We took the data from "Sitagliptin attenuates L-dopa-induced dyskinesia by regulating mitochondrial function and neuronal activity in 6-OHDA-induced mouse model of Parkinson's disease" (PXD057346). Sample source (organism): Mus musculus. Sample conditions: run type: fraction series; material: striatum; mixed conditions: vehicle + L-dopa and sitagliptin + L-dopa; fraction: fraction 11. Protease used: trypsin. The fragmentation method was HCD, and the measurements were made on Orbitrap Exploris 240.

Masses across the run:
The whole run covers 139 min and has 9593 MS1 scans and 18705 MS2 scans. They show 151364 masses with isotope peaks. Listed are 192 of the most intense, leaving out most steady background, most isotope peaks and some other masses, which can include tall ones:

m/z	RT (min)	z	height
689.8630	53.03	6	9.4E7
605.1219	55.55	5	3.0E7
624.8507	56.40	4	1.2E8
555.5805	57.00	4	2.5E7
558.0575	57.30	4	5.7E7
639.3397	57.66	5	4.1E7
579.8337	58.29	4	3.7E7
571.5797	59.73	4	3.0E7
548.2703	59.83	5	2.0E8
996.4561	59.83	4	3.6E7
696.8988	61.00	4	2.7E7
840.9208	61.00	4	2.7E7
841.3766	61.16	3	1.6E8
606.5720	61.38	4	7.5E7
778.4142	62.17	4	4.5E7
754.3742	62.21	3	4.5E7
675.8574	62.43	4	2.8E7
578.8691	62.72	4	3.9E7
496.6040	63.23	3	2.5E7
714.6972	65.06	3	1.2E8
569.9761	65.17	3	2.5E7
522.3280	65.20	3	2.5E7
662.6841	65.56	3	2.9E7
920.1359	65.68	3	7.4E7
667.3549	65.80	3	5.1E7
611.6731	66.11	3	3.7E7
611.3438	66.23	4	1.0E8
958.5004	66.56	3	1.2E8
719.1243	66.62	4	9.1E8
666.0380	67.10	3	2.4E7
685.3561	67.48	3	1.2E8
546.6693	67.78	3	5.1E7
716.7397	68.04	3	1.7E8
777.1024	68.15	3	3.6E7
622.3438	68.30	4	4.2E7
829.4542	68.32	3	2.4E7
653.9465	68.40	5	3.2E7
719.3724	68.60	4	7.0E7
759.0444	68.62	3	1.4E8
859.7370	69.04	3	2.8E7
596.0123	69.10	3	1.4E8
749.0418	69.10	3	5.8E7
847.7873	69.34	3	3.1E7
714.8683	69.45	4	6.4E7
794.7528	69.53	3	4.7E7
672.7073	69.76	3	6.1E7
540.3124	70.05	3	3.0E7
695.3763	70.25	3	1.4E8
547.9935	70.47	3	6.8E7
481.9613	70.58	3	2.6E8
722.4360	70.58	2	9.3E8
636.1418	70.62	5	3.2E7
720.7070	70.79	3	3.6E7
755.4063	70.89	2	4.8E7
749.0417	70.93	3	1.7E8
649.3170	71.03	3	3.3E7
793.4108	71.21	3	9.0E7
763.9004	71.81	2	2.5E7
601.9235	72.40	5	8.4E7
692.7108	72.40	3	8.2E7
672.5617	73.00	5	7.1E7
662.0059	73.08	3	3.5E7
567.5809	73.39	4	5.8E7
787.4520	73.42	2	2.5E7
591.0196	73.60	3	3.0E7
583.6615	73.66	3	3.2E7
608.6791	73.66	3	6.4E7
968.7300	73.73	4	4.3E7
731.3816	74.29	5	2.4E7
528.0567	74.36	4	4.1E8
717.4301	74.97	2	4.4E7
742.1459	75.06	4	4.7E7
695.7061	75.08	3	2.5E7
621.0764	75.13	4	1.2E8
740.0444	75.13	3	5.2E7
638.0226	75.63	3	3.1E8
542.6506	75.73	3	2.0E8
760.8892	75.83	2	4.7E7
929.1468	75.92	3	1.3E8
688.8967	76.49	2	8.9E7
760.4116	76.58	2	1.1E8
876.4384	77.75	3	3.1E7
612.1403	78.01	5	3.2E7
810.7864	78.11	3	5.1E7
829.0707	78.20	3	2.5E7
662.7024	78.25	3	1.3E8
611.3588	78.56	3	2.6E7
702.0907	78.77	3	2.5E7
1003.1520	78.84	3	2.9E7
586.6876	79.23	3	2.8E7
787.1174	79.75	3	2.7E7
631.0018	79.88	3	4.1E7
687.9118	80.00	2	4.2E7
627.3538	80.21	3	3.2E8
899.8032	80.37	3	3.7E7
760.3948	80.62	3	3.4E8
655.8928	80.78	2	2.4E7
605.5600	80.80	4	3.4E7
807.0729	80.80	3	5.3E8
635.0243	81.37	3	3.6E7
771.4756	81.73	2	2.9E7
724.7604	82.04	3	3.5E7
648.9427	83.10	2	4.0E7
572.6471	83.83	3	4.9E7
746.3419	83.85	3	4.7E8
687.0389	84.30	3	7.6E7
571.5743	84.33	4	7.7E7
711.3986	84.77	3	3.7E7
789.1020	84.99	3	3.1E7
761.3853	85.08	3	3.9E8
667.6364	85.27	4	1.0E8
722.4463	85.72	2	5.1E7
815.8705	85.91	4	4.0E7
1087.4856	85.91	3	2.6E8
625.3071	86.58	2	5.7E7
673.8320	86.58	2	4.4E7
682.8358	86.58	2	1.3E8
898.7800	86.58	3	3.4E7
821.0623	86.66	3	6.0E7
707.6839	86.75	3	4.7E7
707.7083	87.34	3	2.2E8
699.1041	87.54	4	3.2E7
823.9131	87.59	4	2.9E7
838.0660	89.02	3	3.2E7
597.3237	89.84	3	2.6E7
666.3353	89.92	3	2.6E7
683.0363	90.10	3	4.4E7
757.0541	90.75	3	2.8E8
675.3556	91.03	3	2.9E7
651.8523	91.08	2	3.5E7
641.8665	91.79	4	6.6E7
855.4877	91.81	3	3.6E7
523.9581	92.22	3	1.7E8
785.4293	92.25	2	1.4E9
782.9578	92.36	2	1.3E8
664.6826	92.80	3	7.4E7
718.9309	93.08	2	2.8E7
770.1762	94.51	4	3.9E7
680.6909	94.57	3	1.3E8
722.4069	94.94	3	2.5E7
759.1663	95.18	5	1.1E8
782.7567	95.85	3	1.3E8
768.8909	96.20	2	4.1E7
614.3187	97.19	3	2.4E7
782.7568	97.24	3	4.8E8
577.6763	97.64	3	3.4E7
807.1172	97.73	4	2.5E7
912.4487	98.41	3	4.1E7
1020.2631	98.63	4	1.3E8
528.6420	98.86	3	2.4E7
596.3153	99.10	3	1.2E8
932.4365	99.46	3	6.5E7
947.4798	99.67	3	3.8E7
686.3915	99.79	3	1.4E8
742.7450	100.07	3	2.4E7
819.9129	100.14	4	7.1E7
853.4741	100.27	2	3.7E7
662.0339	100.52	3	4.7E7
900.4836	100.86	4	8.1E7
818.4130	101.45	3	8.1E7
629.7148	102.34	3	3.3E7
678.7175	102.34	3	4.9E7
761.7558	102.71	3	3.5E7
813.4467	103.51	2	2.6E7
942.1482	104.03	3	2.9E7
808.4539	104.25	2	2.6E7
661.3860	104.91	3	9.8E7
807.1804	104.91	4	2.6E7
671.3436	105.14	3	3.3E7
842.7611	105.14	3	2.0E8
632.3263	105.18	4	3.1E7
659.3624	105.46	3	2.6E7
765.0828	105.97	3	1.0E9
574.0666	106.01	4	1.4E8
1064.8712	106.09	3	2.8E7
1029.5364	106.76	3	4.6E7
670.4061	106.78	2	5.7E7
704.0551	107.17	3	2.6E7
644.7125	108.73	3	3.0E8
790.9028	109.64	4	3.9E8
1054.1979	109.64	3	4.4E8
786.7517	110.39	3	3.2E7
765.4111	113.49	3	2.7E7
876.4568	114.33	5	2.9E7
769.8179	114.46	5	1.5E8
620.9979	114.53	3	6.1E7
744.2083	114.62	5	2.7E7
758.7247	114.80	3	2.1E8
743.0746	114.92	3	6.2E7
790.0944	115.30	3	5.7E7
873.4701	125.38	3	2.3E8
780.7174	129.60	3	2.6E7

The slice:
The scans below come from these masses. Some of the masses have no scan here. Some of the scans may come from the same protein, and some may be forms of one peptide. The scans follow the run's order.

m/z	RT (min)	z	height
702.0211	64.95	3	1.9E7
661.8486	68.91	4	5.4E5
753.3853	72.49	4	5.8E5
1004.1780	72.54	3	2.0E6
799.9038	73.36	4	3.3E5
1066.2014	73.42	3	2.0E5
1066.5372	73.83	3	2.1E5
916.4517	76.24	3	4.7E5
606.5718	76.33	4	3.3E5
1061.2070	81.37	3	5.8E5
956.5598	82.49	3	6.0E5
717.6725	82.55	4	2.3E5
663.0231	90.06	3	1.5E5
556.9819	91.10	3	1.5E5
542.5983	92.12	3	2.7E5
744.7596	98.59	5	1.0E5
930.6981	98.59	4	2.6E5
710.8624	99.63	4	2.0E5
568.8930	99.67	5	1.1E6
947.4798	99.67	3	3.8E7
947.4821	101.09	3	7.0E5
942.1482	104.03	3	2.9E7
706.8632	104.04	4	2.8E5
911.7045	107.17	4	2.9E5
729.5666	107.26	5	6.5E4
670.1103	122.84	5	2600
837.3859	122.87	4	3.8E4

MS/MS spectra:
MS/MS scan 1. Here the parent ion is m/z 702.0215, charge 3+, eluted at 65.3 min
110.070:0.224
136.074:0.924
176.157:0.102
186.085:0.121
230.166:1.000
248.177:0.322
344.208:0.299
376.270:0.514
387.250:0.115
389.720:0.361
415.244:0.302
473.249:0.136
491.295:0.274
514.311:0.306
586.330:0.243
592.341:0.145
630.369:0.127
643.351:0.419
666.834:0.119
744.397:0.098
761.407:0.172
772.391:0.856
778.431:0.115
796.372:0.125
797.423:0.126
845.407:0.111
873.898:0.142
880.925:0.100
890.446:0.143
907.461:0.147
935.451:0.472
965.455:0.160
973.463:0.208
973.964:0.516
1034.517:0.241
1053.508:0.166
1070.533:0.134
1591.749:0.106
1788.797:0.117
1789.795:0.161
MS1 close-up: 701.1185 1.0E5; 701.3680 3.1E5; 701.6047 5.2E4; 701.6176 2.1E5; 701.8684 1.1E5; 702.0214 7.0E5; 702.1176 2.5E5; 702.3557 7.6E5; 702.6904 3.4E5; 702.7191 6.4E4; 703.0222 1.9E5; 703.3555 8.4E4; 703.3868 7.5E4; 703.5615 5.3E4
Fragment assignments:
376.270	y1 +K[TMT6plex]
491.295	y2 +D
778.431	y4 +MR
389.720	y4(2+)
1070.533	y6 +YE
666.834	y8(2+) +YV
845.407	y11(2+) +VEE
880.925	y12(2+) +A
344.208	b1 +[TMT6plex]-N
415.244	b2 +A
514.311	b3 +V
643.351	b4 +E
772.391	b5 +E
935.451	b6 +Y
1034.517	b7 +V
630.369	y3-NH3
761.407	y4-NH3
890.446	y5-NH3
1053.508	y6-NH3
387.250	a2
744.397	a5
907.461	a6
136.074	immonium Y
230.166	whole tag
Possible sequences:
1. [TMT6plex]-NAVEEYVYEMRDK[TMT6plex] [very high, 99%]

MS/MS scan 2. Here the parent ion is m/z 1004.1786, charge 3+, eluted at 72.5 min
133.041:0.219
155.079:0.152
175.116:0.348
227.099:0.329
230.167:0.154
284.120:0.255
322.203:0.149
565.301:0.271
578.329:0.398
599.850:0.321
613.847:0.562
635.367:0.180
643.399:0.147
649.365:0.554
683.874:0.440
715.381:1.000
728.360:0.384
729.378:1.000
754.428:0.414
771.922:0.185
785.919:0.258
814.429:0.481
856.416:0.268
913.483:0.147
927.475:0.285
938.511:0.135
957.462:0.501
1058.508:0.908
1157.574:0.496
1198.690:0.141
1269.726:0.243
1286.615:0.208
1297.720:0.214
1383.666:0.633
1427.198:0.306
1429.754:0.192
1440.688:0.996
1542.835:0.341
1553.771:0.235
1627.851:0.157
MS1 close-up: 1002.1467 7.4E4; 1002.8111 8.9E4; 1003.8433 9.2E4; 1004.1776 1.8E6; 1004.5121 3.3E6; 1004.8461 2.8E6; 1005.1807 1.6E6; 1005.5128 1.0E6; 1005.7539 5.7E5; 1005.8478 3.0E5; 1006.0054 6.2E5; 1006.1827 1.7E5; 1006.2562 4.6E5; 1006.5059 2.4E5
Fragment assignments:
175.116	y1 +R
565.301	y5
728.360	y6 +Y
856.416	y7 +Q
957.462	y8 +T
1058.508	y9 +T
1157.574	y10 +V
1286.615	y11 +E
1383.666	y12 +P
1440.688	y13 +G
1553.771	y14 +L
643.399	b4
322.203	b4(2+)
578.329	b9(2+)
613.847	b10(2+) +A
1297.720	b11 +A
649.365	b11(2+)
729.378	b12(2+) +C[Carbamidomethyl]
785.919	b13(2+) +L
1627.851	b14 +G
814.429	b14(2+)
927.475	b16(2+) +PE
754.428	b5-NH3
938.511	b7-NH3
1269.726	a11
155.079	int(GP)
227.099	int(PE)
284.120	int(GPE)
133.041	immonium C(cam)
230.167	whole tag
Possible sequences:
1. [TMT6plex]-GLSRQPSLSAAC[Carbamidomethyl]LGPEVTTQYGGLYR [very high, 99%]

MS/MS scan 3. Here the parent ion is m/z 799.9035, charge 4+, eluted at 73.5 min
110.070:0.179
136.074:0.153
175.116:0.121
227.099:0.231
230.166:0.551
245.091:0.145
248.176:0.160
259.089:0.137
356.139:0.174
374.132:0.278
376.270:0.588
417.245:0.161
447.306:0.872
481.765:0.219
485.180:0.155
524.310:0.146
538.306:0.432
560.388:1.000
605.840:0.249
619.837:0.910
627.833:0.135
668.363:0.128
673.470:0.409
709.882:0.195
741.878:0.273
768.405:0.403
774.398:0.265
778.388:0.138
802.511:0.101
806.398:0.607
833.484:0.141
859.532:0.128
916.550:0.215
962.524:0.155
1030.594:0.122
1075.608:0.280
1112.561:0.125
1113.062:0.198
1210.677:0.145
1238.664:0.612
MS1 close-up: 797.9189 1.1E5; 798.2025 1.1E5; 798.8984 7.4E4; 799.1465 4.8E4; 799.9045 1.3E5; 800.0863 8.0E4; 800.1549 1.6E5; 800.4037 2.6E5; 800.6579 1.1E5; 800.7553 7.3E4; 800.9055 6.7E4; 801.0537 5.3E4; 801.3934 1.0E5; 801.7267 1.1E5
Fragment assignments:
376.270	y1 +K[TMT6plex]
447.306	y2 +A
560.388	y3 +L
673.470	y4 +I
802.511	y5 +E
859.532	y6 +G
916.550	y7 +G
1030.594	y8 +N
833.484	b3 +[TMT6plex]-K[TMT6plex]MD
417.245	b3(2+)
962.524	b4 +E
481.765	b4(2+)
1075.608	b5 +L
538.306	b5(2+)
1238.664	b6 +Y
619.837	b6(2+)
668.363	b7(2+) +P
741.878	b8(2+) +M[Oxidation]
806.398	b9(2+) +E
1210.677	a6
227.099	int(EP)
245.091	int(PM[Oxidation])
259.089	int(EE)
356.139	int(EPE)
374.132	int(PM[Oxidation]E)
485.180	int(EPEE)
136.074	immonium Y
230.166	whole tag
Possible sequences:
1. [TMT6plex]-K[TMT6plex]MDELYPM[Oxidation]EPEEEANGGEILAK[TMT6plex] [very high, 99%]

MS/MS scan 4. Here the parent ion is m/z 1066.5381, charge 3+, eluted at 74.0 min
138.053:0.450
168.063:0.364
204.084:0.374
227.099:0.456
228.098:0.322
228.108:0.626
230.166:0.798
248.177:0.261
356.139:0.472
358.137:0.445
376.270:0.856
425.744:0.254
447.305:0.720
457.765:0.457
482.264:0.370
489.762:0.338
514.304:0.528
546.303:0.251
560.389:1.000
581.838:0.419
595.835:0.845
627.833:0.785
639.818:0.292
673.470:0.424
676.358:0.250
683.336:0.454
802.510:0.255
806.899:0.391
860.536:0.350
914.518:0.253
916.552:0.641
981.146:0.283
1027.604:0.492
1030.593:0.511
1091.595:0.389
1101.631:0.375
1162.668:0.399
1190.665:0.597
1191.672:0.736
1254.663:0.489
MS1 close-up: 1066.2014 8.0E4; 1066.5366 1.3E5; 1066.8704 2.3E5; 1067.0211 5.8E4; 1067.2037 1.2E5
Fragment assignments:
376.270	y1 +K[TMT6plex]
447.305	y2 +A
560.389	y3 +L
673.470	y4 +I
802.510	y5 +E
916.552	y7 +GG
1030.593	y8 +N
1101.631	y9 +A
489.762	b4(2+)
1091.595	b5 +L
546.303	b5(2+)
1254.663	b6 +Y
627.833	b6(2+)
676.358	b7(2+) +P
914.518	b4-CH4SO
1027.604	b5-CH4SO
1190.665	b6-CH4SO
356.139	int(EPE)
358.137	int(PME)
230.166	whole tag
1191.672	b6-CH4SO iso1
Possible sequences:
1. [TMT6plex]-K[TMT6plex]M[Oxidation]DELYPMEPEEEANGGEILAK[TMT6plex] at M+1 [very high, 99%]

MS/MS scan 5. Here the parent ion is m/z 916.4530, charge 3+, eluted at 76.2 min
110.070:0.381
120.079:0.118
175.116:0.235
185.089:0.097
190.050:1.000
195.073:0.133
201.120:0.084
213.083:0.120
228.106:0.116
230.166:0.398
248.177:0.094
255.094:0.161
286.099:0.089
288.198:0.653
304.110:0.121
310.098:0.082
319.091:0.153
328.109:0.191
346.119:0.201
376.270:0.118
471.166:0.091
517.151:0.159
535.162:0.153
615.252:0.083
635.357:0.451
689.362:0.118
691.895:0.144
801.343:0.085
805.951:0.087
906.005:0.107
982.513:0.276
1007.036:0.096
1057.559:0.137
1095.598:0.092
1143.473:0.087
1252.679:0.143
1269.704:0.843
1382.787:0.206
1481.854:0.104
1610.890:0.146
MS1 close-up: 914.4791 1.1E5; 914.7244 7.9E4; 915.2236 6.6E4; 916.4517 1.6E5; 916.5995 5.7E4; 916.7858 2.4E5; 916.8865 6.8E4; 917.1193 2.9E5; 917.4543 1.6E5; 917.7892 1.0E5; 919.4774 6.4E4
Fragment assignments:
175.116	y1 +R
288.198	y2 +L
1269.704	y8
635.357	y8(2+)
1382.787	y9 +L
691.895	y9(2+)
1481.854	y10 +V
1610.890	y11 +E
805.951	y11(2+)
906.005	y13(2+) +TV
1007.036	y15(2+) +SD
1057.559	y16(2+) +T
190.050	b1 +[Acetyl]-M[Oxidation]
319.091	b2 +E
535.162	b4 +TD
1252.679	y8-NH3
255.094	b2-CH4SO
471.166	b4-CH4SO
517.151	b4-H2O
201.120	int(VT)
286.099	int(TSD-H2O)
304.110	int(TSD)
328.109	int(ETD-H2O)
346.119	int(ETD)
982.513	int(PQHK[TMT6plex]FD)
110.070	immonium H
120.079	immonium F
230.166	whole tag
Possible sequences:
1. [Acetyl]-M[Oxidation]ETDVTSDTVEVLPQHK[TMT6plex]FDLR [very high, 99%]

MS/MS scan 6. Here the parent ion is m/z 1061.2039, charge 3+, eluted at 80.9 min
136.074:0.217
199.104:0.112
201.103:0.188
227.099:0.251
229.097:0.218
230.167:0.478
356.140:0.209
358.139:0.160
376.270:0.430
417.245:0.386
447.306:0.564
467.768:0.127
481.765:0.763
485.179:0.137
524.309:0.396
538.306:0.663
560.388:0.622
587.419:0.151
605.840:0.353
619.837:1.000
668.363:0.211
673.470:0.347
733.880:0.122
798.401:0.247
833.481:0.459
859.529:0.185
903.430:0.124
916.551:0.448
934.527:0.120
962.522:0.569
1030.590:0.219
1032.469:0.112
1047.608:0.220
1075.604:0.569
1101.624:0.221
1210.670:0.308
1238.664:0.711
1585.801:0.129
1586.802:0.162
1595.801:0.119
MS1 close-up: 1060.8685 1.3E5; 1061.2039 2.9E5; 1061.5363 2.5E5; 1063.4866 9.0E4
Fragment assignments:
376.270	y1 +K[TMT6plex]
447.306	y2 +A
560.388	y3 +L
673.470	y4 +I
859.529	y6 +GE
916.551	y7 +G
1030.590	y8 +N
1101.624	y9 +A
1585.801	y13
587.419	b1 +[TMT6plex]-K[TMT6plex]
833.481	b3 +MD
417.245	b3(2+)
962.522	b4 +E
481.765	b4(2+)
1075.604	b5 +L
538.306	b5(2+)
1238.664	b6 +Y
619.837	b6(2+)
668.363	b7(2+) +P
733.880	b8(2+) +M
1595.801	b9 +E
798.401	b9(2+)
934.527	a4
1047.608	a5
1210.670	a6
199.104	int(EP-CO)
201.103	int(PM-CO)
227.099	int(EP)
229.097	int(PM)
356.140	int(EPE)
358.139	int(PME)
485.179	int(EPEE)
136.074	immonium Y
230.167	whole tag
1586.802	y13 iso1
Possible sequences:
1. [TMT6plex]-K[TMT6plex]MDELYPMEPEEEANGGEILAK[TMT6plex] at M+1 [very high, 99%]

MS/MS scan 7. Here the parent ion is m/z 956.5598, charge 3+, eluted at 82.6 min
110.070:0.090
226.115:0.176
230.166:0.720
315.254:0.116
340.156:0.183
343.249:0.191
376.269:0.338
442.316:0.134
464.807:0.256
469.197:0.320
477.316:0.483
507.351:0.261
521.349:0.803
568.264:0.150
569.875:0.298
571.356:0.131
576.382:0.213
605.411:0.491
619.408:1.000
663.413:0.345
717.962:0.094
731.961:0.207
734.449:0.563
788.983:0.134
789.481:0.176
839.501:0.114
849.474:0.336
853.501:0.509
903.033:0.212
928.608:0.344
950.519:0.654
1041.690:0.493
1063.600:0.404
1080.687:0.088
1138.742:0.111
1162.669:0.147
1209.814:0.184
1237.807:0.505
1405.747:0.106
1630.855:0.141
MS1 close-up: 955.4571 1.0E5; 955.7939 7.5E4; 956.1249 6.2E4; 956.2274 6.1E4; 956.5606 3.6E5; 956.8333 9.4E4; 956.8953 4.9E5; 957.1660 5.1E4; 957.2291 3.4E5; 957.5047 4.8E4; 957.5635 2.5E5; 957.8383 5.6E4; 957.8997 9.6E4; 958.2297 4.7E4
Fragment assignments:
376.269	y1 +K[TMT6plex]
477.316	y2 +T
576.382	y3 +V
663.413	y4 +S
734.449	y5 +A
849.474	y6 +D
950.519	y7 +T
1063.600	y8 +I
1162.669	y9 +V
1405.747	y11 +NE
1630.855	y13 +PQ
343.249	b1 +[TMT6plex]-L
442.316	b2 +V
571.356	b3 +E
928.608	b4 +K[TMT6plex]
464.807	b4(2+)
1041.690	b5 +L
521.349	b5(2+)
1138.742	b6 +P
569.875	b6(2+)
1237.807	b7 +V
619.408	b7(2+)
731.961	b9(2+) +PQ
788.983	b10(2+) +N
853.501	b11(2+) +E
903.033	b12(2+) +V
315.254	a1
1209.814	a7
226.115	int(PQ)
340.156	int(PQN)
469.197	int(PQNE)
568.264	int(PQNEV)
230.166	whole tag
789.481	b10(2+) iso1
Possible sequences:
1. [TMT6plex]-LVEK[TMT6plex]LPVPQNEVITDASVTK[TMT6plex] [very high, 99%]

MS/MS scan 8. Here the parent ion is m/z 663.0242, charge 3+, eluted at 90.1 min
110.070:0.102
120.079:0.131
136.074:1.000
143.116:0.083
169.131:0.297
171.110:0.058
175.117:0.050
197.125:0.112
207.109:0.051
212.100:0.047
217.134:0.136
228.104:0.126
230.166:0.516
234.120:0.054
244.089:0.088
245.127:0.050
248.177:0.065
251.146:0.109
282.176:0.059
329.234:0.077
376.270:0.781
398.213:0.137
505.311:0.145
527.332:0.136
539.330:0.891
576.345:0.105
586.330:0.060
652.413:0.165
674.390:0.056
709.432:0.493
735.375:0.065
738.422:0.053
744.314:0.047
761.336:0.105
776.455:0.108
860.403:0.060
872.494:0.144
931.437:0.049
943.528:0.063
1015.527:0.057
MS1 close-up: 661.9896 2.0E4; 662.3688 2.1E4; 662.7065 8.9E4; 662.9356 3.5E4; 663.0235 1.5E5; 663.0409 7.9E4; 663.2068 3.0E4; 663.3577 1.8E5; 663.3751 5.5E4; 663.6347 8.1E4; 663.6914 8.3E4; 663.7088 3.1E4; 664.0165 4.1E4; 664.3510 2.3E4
Fragment assignments:
376.270	y1 +K[TMT6plex]
539.330	y2 +Y
652.413	y3 +I
709.432	y4 +G
872.494	y5 +Y
943.528	y6 +A
245.127	b2 +LM
761.336	b7
860.403	b8 +V
931.437	b9 +A
744.314	b7-NH3
217.134	a2
143.116	int(AV-CO)
171.110	int(AV)
244.089	int(NE)
136.074	immonium Y
230.166	whole tag
Possible sequences:
1. LMNETTAVALAYGIYK[TMT6plex] [very high, 99%]

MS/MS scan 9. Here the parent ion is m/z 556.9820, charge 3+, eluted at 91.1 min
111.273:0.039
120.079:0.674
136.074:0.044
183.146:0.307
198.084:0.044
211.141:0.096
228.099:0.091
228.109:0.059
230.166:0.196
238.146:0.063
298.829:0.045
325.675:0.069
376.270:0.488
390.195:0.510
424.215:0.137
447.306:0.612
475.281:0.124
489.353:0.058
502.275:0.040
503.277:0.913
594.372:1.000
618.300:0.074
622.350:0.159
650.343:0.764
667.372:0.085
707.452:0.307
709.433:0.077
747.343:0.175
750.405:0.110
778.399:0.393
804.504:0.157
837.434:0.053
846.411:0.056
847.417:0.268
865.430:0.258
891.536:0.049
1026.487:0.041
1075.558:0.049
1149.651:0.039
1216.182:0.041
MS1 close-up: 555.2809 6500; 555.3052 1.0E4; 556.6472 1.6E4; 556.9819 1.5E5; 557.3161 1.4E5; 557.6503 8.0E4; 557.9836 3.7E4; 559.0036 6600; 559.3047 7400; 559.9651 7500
Fragment assignments:
376.270	y1 +K[TMT6plex]
447.306	y2 +A
594.372	y3 +F
707.452	y4 +L
804.504	y5 +P
891.536	y6 +S
390.195	b1 +[TMT6plex]-C[Carbamidomethyl]
503.277	b2 +L
650.343	b3 +F
778.399	b4 +Q
865.430	b5 +S
1075.558	b7 +PL
847.417	b5-H2O
475.281	a2
622.350	a3
750.405	a4
837.434	a5
183.146	int(PL-CO)
211.141	int(PL)
120.079	immonium F
230.166	whole tag
Possible sequences:
1. [TMT6plex]-C[Carbamidomethyl]LFQSPLFAK[TMT6plex] [very high, 99%]

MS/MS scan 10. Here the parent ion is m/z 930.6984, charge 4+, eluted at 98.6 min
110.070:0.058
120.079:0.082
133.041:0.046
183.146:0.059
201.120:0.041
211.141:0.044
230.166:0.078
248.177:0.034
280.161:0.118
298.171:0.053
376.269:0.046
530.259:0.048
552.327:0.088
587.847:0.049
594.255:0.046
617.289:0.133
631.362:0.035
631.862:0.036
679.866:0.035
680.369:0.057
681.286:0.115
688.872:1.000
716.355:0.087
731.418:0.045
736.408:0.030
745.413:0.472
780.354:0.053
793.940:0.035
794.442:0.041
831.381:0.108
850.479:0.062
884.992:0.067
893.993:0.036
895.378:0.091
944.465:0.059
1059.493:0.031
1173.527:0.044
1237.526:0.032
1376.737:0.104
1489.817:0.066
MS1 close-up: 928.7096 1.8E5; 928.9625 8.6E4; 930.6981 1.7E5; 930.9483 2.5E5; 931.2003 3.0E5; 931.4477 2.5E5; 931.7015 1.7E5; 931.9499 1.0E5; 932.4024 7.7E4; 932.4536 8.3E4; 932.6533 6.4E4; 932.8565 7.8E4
Fragment assignments:
594.255	y5
681.286	y6 +S
780.354	y7 +V
895.378	y8 +D
1237.526	y11 +NDI
552.327	b6(2+)
587.847	b7(2+) +A
631.362	b8(2+) +S
1376.737	b9 +D
688.872	b9(2+)
1489.817	b10 +L
745.413	b10(2+)
793.940	b11(2+) +P
850.479	b12(2+) +L
893.993	b13(2+) +S
530.259	y5-CH4SO
617.289	y6-CH4SO
716.355	y7-CH4SO
831.381	y8-CH4SO
944.465	y9-CH4SO
1059.493	y10-CH4SO
1173.527	y11-CH4SO
679.866	b9-H2O(2+)
736.408	b10-H2O(2+)
884.992	b13-H2O(2+)
183.146	int(LP-CO)
201.120	int(LS)
211.141	int(LP)
280.161	int(PLS-H2O)
298.171	int(PLS)
120.079	immonium F
133.041	immonium C(cam)
230.166	whole tag
631.862	b8(2+) iso1
680.369	b9-H2O(2+) iso1
794.442	b11(2+) iso1
Possible sequences:
1. [TMT6plex]-K[TMT6plex]LMSANASDLPLSIEC[Carbamidomethyl]FM[Oxidation]NDIDVSGTM[Oxidation]NR [high, 90%]

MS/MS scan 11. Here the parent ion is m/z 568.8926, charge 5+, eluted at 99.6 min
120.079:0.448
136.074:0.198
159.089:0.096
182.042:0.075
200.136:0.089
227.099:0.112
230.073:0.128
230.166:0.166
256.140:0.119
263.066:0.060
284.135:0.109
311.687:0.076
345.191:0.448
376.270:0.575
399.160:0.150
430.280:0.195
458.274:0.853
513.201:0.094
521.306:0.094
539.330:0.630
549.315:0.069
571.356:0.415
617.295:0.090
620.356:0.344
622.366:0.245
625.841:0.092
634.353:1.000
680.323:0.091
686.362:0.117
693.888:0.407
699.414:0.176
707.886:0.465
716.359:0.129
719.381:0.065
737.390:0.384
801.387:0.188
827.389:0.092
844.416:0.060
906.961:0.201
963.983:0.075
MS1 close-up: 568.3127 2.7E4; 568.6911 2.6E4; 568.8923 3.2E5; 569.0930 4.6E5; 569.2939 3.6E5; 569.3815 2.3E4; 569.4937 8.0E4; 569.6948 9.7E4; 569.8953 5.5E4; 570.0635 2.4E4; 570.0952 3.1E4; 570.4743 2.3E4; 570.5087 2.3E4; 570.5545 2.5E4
Fragment assignments:
376.270	y1 +K[TMT6plex]
539.330	y2 +Y
686.362	y3 +M[Oxidation]
801.387	y4 +D
345.191	b1 +[TMT6plex]-D
458.274	b2 +L
571.356	b3 +L
699.414	b4 +Q
521.306	b7(2+) +VSR
634.353	b9(2+) +PE
707.886	b10(2+) +F
906.961	b13(2+) +PWD
963.983	b14(2+) +N
622.366	y3-CH4SO
737.390	y4-CH4SO
625.841	b9-NH3(2+)
430.280	a2
227.099	int(PE)
230.073	int(DN)
256.140	int(PW-CO)
263.066	int(DM[Oxidation])
284.135	int(PW)
399.160	int(PWD)
513.201	int(PWDN)
120.079	immonium F
136.074	immonium Y
159.089	immonium W
230.166	whole tag
Possible sequences:
1. [TMT6plex]-DLLQVSRPEFPWDNIDM[Oxidation]YK[TMT6plex] [very high, 99%]

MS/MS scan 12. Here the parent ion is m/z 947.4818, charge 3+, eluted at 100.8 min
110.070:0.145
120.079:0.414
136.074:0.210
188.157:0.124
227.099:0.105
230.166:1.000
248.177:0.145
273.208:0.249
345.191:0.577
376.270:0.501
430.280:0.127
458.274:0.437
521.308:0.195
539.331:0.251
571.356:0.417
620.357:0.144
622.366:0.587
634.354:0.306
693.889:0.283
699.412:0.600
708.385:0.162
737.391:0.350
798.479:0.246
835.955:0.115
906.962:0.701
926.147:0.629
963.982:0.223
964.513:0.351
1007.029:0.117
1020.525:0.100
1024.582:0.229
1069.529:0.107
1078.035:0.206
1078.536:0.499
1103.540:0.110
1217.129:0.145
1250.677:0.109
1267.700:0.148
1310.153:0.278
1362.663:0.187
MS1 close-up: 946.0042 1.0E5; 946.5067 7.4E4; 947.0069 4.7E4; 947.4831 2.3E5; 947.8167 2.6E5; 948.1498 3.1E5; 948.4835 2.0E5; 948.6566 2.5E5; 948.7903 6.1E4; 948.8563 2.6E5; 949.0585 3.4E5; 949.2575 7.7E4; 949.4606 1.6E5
The same neutral mass as scan 11, in a different charge state. Shared peaks include that scan's b3, b4, b7(2+), b9(2+), b13(2+), b14(2+), y1 and y2.
Fragment assignments:
376.270	y1 +K[TMT6plex]
539.331	y2 +Y
345.191	b1 +[TMT6plex]-D
458.274	b2 +L
571.356	b3 +L
699.412	b4 +Q
798.479	b5 +V
521.308	b7(2+) +SR
1267.700	b9 +PE
634.354	b9(2+)
906.962	b13(2+)
963.982	b14(2+) +N
1020.525	b15(2+) +I
1078.035	b16(2+) +D
622.366	y3-CH4SO
737.391	y4-CH4SO
964.513	y6-CH4SO
1362.663	y9-CH4SO
1024.582	b7-NH3
1250.677	b9-NH3
1069.529	b16-NH3(2+)
430.280	a2
926.147	precursor-CH4SO(3+)
227.099	int(PE)
120.079	immonium F
136.074	immonium Y
230.166	whole tag
1078.536	b16(2+) iso1
Possible sequences:
1. [TMT6plex]-DLLQVSRPEFPWDNIDM[Oxidation]YK[TMT6plex] [very high, 99%]

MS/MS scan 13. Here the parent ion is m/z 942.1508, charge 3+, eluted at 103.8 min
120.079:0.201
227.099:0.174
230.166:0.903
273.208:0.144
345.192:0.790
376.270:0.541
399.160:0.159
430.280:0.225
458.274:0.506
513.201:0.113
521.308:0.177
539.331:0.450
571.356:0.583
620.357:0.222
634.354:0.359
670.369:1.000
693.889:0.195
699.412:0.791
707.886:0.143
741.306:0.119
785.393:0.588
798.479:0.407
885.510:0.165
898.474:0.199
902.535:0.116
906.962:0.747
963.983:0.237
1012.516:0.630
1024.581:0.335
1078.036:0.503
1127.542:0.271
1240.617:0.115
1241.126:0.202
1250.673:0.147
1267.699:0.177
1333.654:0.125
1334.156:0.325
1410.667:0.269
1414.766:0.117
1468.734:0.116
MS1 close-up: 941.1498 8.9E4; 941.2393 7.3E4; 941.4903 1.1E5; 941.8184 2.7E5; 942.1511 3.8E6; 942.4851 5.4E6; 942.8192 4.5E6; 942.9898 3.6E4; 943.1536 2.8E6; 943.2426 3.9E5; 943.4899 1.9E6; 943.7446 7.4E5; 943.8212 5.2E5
Relative to scan 12, this peptide measures about 15.99 Da lighter. Shared peaks include scan 12's b7(2+), b9, b9(2+), b13(2+), b14(2+), b16(2+), y1 and y2.
Fragment assignments:
376.270	y1 +K[TMT6plex]
539.331	y2 +Y
670.369	y3 +M
785.393	y4 +D
898.474	y5 +I
1012.516	y6 +N
1127.542	y7 +D
1410.667	y9 +PW
1240.617	y18(2+)
345.192	b1 +[TMT6plex]-D
458.274	b2 +L
571.356	b3 +L
699.412	b4 +Q
798.479	b5 +V
885.510	b6 +S
521.308	b7(2+) +R
1267.699	b9 +PE
634.354	b9(2+)
1414.766	b10 +F
707.886	b10(2+)
906.962	b13(2+) +PWD
963.983	b14(2+) +N
1078.036	b16(2+) +ID
1024.581	b7-NH3
1250.673	b9-NH3
430.280	a2
227.099	int(PE)
399.160	int(PWD)
513.201	int(PWDN)
741.306	int(PWDNID)
120.079	immonium F
230.166	whole tag
1241.126	y18(2+) iso1
Possible sequences:
1. [TMT6plex]-DLLQVSRPEFPWDNIDMYK[TMT6plex] [very high, 99%]

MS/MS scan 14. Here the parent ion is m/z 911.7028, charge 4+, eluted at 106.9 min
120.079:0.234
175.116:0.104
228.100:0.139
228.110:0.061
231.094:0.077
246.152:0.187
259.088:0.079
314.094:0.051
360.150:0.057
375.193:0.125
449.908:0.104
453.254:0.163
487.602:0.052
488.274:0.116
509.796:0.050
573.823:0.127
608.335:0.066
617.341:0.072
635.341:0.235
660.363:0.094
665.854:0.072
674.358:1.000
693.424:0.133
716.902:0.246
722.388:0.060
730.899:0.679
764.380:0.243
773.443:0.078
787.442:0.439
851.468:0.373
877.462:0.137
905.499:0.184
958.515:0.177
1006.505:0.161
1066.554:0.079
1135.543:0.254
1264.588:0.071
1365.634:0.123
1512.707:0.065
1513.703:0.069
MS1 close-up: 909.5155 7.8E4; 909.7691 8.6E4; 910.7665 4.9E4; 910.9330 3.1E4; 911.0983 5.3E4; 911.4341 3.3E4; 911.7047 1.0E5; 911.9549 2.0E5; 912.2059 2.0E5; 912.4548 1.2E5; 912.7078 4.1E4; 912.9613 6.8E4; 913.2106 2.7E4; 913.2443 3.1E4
Fragment assignments:
175.116	y1 +R
246.152	y2 +A
375.193	y3 +E
488.274	y4 +L
635.341	y5 +F
764.380	y6 +E
877.462	y7 +I
1006.505	y8 +E
1135.543	y9 +E
1264.588	y10 +E
1365.634	y11 +T
1512.707	y12 +F
693.424	b4
905.499	b6 +PD
453.254	b6(2+)
509.796	b7(2+) +L
573.823	b8(2+) +Q
617.341	b9(2+) +S
674.358	b10(2+) +N
449.908	b10(3+)
730.899	b11(2+) +L
487.602	b11(3+)
787.442	b12(2+) +L
851.468	b13(2+) +Q
958.515	b15(2+) +VD
1066.554	b17(2+) +SE
773.443	b5-NH3
608.335	b9-H2O(2+)
722.388	b11-NH3(2+)
231.094	int(TE)
259.088	int(EE)
120.079	immonium F
1513.703	y12 iso1
Possible sequences:
1. [TMT6plex]-GRLHPDLQSNLLQVDSEFTEEEIEFLEAR [very high, 99%]

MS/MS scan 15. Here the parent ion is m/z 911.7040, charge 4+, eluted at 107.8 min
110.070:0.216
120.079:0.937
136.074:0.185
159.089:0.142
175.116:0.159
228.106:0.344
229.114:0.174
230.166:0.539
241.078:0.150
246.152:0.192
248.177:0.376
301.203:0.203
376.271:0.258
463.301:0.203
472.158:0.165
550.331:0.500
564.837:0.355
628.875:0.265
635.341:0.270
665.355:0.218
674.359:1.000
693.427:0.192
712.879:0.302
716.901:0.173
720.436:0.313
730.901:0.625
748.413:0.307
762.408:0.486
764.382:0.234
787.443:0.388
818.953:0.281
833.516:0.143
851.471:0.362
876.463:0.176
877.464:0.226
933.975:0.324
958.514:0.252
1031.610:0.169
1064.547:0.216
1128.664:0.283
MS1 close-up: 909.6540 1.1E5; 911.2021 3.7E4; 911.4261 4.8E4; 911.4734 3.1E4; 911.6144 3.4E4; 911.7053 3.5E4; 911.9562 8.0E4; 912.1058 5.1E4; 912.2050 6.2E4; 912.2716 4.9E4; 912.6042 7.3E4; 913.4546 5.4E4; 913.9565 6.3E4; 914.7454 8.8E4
The same precursor as scan 14. Recurring here: that scan's b12(2+), b13(2+), b15(2+), y1, y2, y5, y6 and y7.
Fragment assignments:
175.116	y1 +R
246.152	y2 +A
635.341	y5 +FLE
764.382	y6 +E
877.464	y7 +I
693.427	b4
674.359	b10(2+)
730.901	b11(2+) +L
787.443	b12(2+) +L
851.471	b13(2+) +Q
958.514	b15(2+) +VD
665.355	b10-H2O(2+)
229.114	int(DL)
110.070	immonium H
120.079	immonium F
230.166	whole tag
Possible sequences:
1. [TMT6plex]-GRLHPDLQSNLLQVDSEFTEEEIEFLEAR [high, 90%]

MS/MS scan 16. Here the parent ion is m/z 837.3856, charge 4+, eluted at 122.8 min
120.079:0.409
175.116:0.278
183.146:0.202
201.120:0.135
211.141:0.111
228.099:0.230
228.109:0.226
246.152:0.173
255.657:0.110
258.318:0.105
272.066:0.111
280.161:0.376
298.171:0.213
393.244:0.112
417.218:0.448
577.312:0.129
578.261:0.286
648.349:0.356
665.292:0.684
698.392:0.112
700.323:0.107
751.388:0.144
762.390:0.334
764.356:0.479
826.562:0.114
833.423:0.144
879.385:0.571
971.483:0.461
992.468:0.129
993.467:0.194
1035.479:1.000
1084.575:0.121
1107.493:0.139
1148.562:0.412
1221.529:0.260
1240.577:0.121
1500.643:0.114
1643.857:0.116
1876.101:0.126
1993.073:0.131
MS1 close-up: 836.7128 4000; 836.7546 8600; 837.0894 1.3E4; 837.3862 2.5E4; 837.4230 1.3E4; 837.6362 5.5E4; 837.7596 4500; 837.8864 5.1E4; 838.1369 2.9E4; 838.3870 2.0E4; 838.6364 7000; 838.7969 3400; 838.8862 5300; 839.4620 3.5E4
Fragment assignments:
175.116	y1 +R
578.261	y5
665.292	y6 +S
764.356	y7 +V
879.385	y8 +D
992.468	y9 +I
1107.493	y10 +D
1221.529	y11 +N
577.312	b3 +[TMT6plex]-LM[Oxidation]S
648.349	b4 +A
762.390	b5 +N
833.423	b6 +A
1035.479	b8 +SD
1148.562	b9 +L
698.392	b5-CH4SO
971.483	b8-CH4SO
183.146	int(LP-CO)
201.120	int(LS)
211.141	int(LP)
280.161	int(PLS-H2O)
298.171	int(PLS)
700.323	int(PLSIEC[Carbamidomethyl])
120.079	immonium F
Possible sequences:
1. [TMT6plex]-LM[Oxidation]SANASDLPLSIEC[Carbamidomethyl]FMNDIDVSGTMNR [high, 90%]

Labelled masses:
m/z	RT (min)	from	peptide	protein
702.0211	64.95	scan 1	[TMT6plex]-NAVEEYVYEMRDK[TMT6plex]	Hspa4
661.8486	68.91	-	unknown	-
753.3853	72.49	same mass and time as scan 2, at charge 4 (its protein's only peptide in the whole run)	[TMT6plex]-GLSRQPSLSAAC[Carbamidomethyl]LGPEVTTQYGGLYR	Apeh (rests on one peptide)
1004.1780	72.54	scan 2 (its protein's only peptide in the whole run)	[TMT6plex]-GLSRQPSLSAAC[Carbamidomethyl]LGPEVTTQYGGLYR	Apeh (rests on one peptide)
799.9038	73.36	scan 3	[TMT6plex]-K[TMT6plex]MDELYPM[Oxidation]EPEEEANGGEILAK[TMT6plex]	Penk
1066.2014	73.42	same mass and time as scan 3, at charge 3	[TMT6plex]-K[TMT6plex]MDELYPM[Oxidation]EPEEEANGGEILAK[TMT6plex]	Penk
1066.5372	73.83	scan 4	[TMT6plex]-K[TMT6plex]M[Oxidation]DELYPMEPEEEANGGEILAK[TMT6plex] at M+1	Penk
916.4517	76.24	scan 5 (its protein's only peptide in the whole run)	[Acetyl]-M[Oxidation]ETDVTSDTVEVLPQHK[TMT6plex]FDLR	Acad11 (rests on one peptide)
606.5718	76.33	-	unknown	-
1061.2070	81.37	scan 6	[TMT6plex]-K[TMT6plex]MDELYPMEPEEEANGGEILAK[TMT6plex] at M+1	Penk
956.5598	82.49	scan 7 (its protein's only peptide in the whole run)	[TMT6plex]-LVEK[TMT6plex]LPVPQNEVITDASVTK[TMT6plex]	Eml4 (rests on one peptide)
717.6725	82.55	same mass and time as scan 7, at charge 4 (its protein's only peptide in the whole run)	[TMT6plex]-LVEK[TMT6plex]LPVPQNEVITDASVTK[TMT6plex]	Eml4 (rests on one peptide)
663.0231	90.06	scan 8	LMNETTAVALAYGIYK[TMT6plex]	Hspa4 (or a close relative)
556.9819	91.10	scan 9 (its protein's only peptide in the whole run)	[TMT6plex]-C[Carbamidomethyl]LFQSPLFAK[TMT6plex]	Carm1 (rests on one peptide)
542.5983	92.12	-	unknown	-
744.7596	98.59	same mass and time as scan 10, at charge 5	[TMT6plex]-K[TMT6plex]LMSANASDLPLSIEC[Carbamidomethyl]FM[Oxidation]NDIDVSGTM[Oxidation]NR	Hspa4
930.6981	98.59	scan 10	[TMT6plex]-K[TMT6plex]LMSANASDLPLSIEC[Carbamidomethyl]FM[Oxidation]NDIDVSGTM[Oxidation]NR	Hspa4
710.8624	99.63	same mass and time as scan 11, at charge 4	[TMT6plex]-DLLQVSRPEFPWDNIDM[Oxidation]YK[TMT6plex]	Penk
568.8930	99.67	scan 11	[TMT6plex]-DLLQVSRPEFPWDNIDM[Oxidation]YK[TMT6plex]	Penk
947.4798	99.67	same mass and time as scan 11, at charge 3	[TMT6plex]-DLLQVSRPEFPWDNIDM[Oxidation]YK[TMT6plex]	Penk
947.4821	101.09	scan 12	[TMT6plex]-DLLQVSRPEFPWDNIDM[Oxidation]YK[TMT6plex]	Penk
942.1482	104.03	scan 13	[TMT6plex]-DLLQVSRPEFPWDNIDMYK[TMT6plex]	Penk
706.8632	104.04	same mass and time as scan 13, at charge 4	[TMT6plex]-DLLQVSRPEFPWDNIDMYK[TMT6plex]	Penk
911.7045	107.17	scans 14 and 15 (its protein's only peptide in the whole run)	[TMT6plex]-GRLHPDLQSNLLQVDSEFTEEEIEFLEAR	Ggt7 (rests on one peptide)
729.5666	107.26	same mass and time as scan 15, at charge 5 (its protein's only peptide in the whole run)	[TMT6plex]-GRLHPDLQSNLLQVDSEFTEEEIEFLEAR	Ggt7 (rests on one peptide)
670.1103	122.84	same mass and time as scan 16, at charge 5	[TMT6plex]-LM[Oxidation]SANASDLPLSIEC[Carbamidomethyl]FMNDIDVSGTMNR	Hspa4
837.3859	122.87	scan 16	[TMT6plex]-LM[Oxidation]SANASDLPLSIEC[Carbamidomethyl]FMNDIDVSGTMNR	Hspa4

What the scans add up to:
- Scans 1, 8, 10 and 16: 4 peptides of Heat shock 70 kDa protein 4 (Hspa4, Q61316). These scans cover residues 170-185, 275-303 and 620-632 of its 841 residues. 1 of the peptides could also come from a close relative.
- Scans 3, 4, 6, 11, 12 and 13: 2 peptides of Proenkephalin-A (Penk, P22005). These scans cover residues 67-85 and 113-134 of its 268 residues.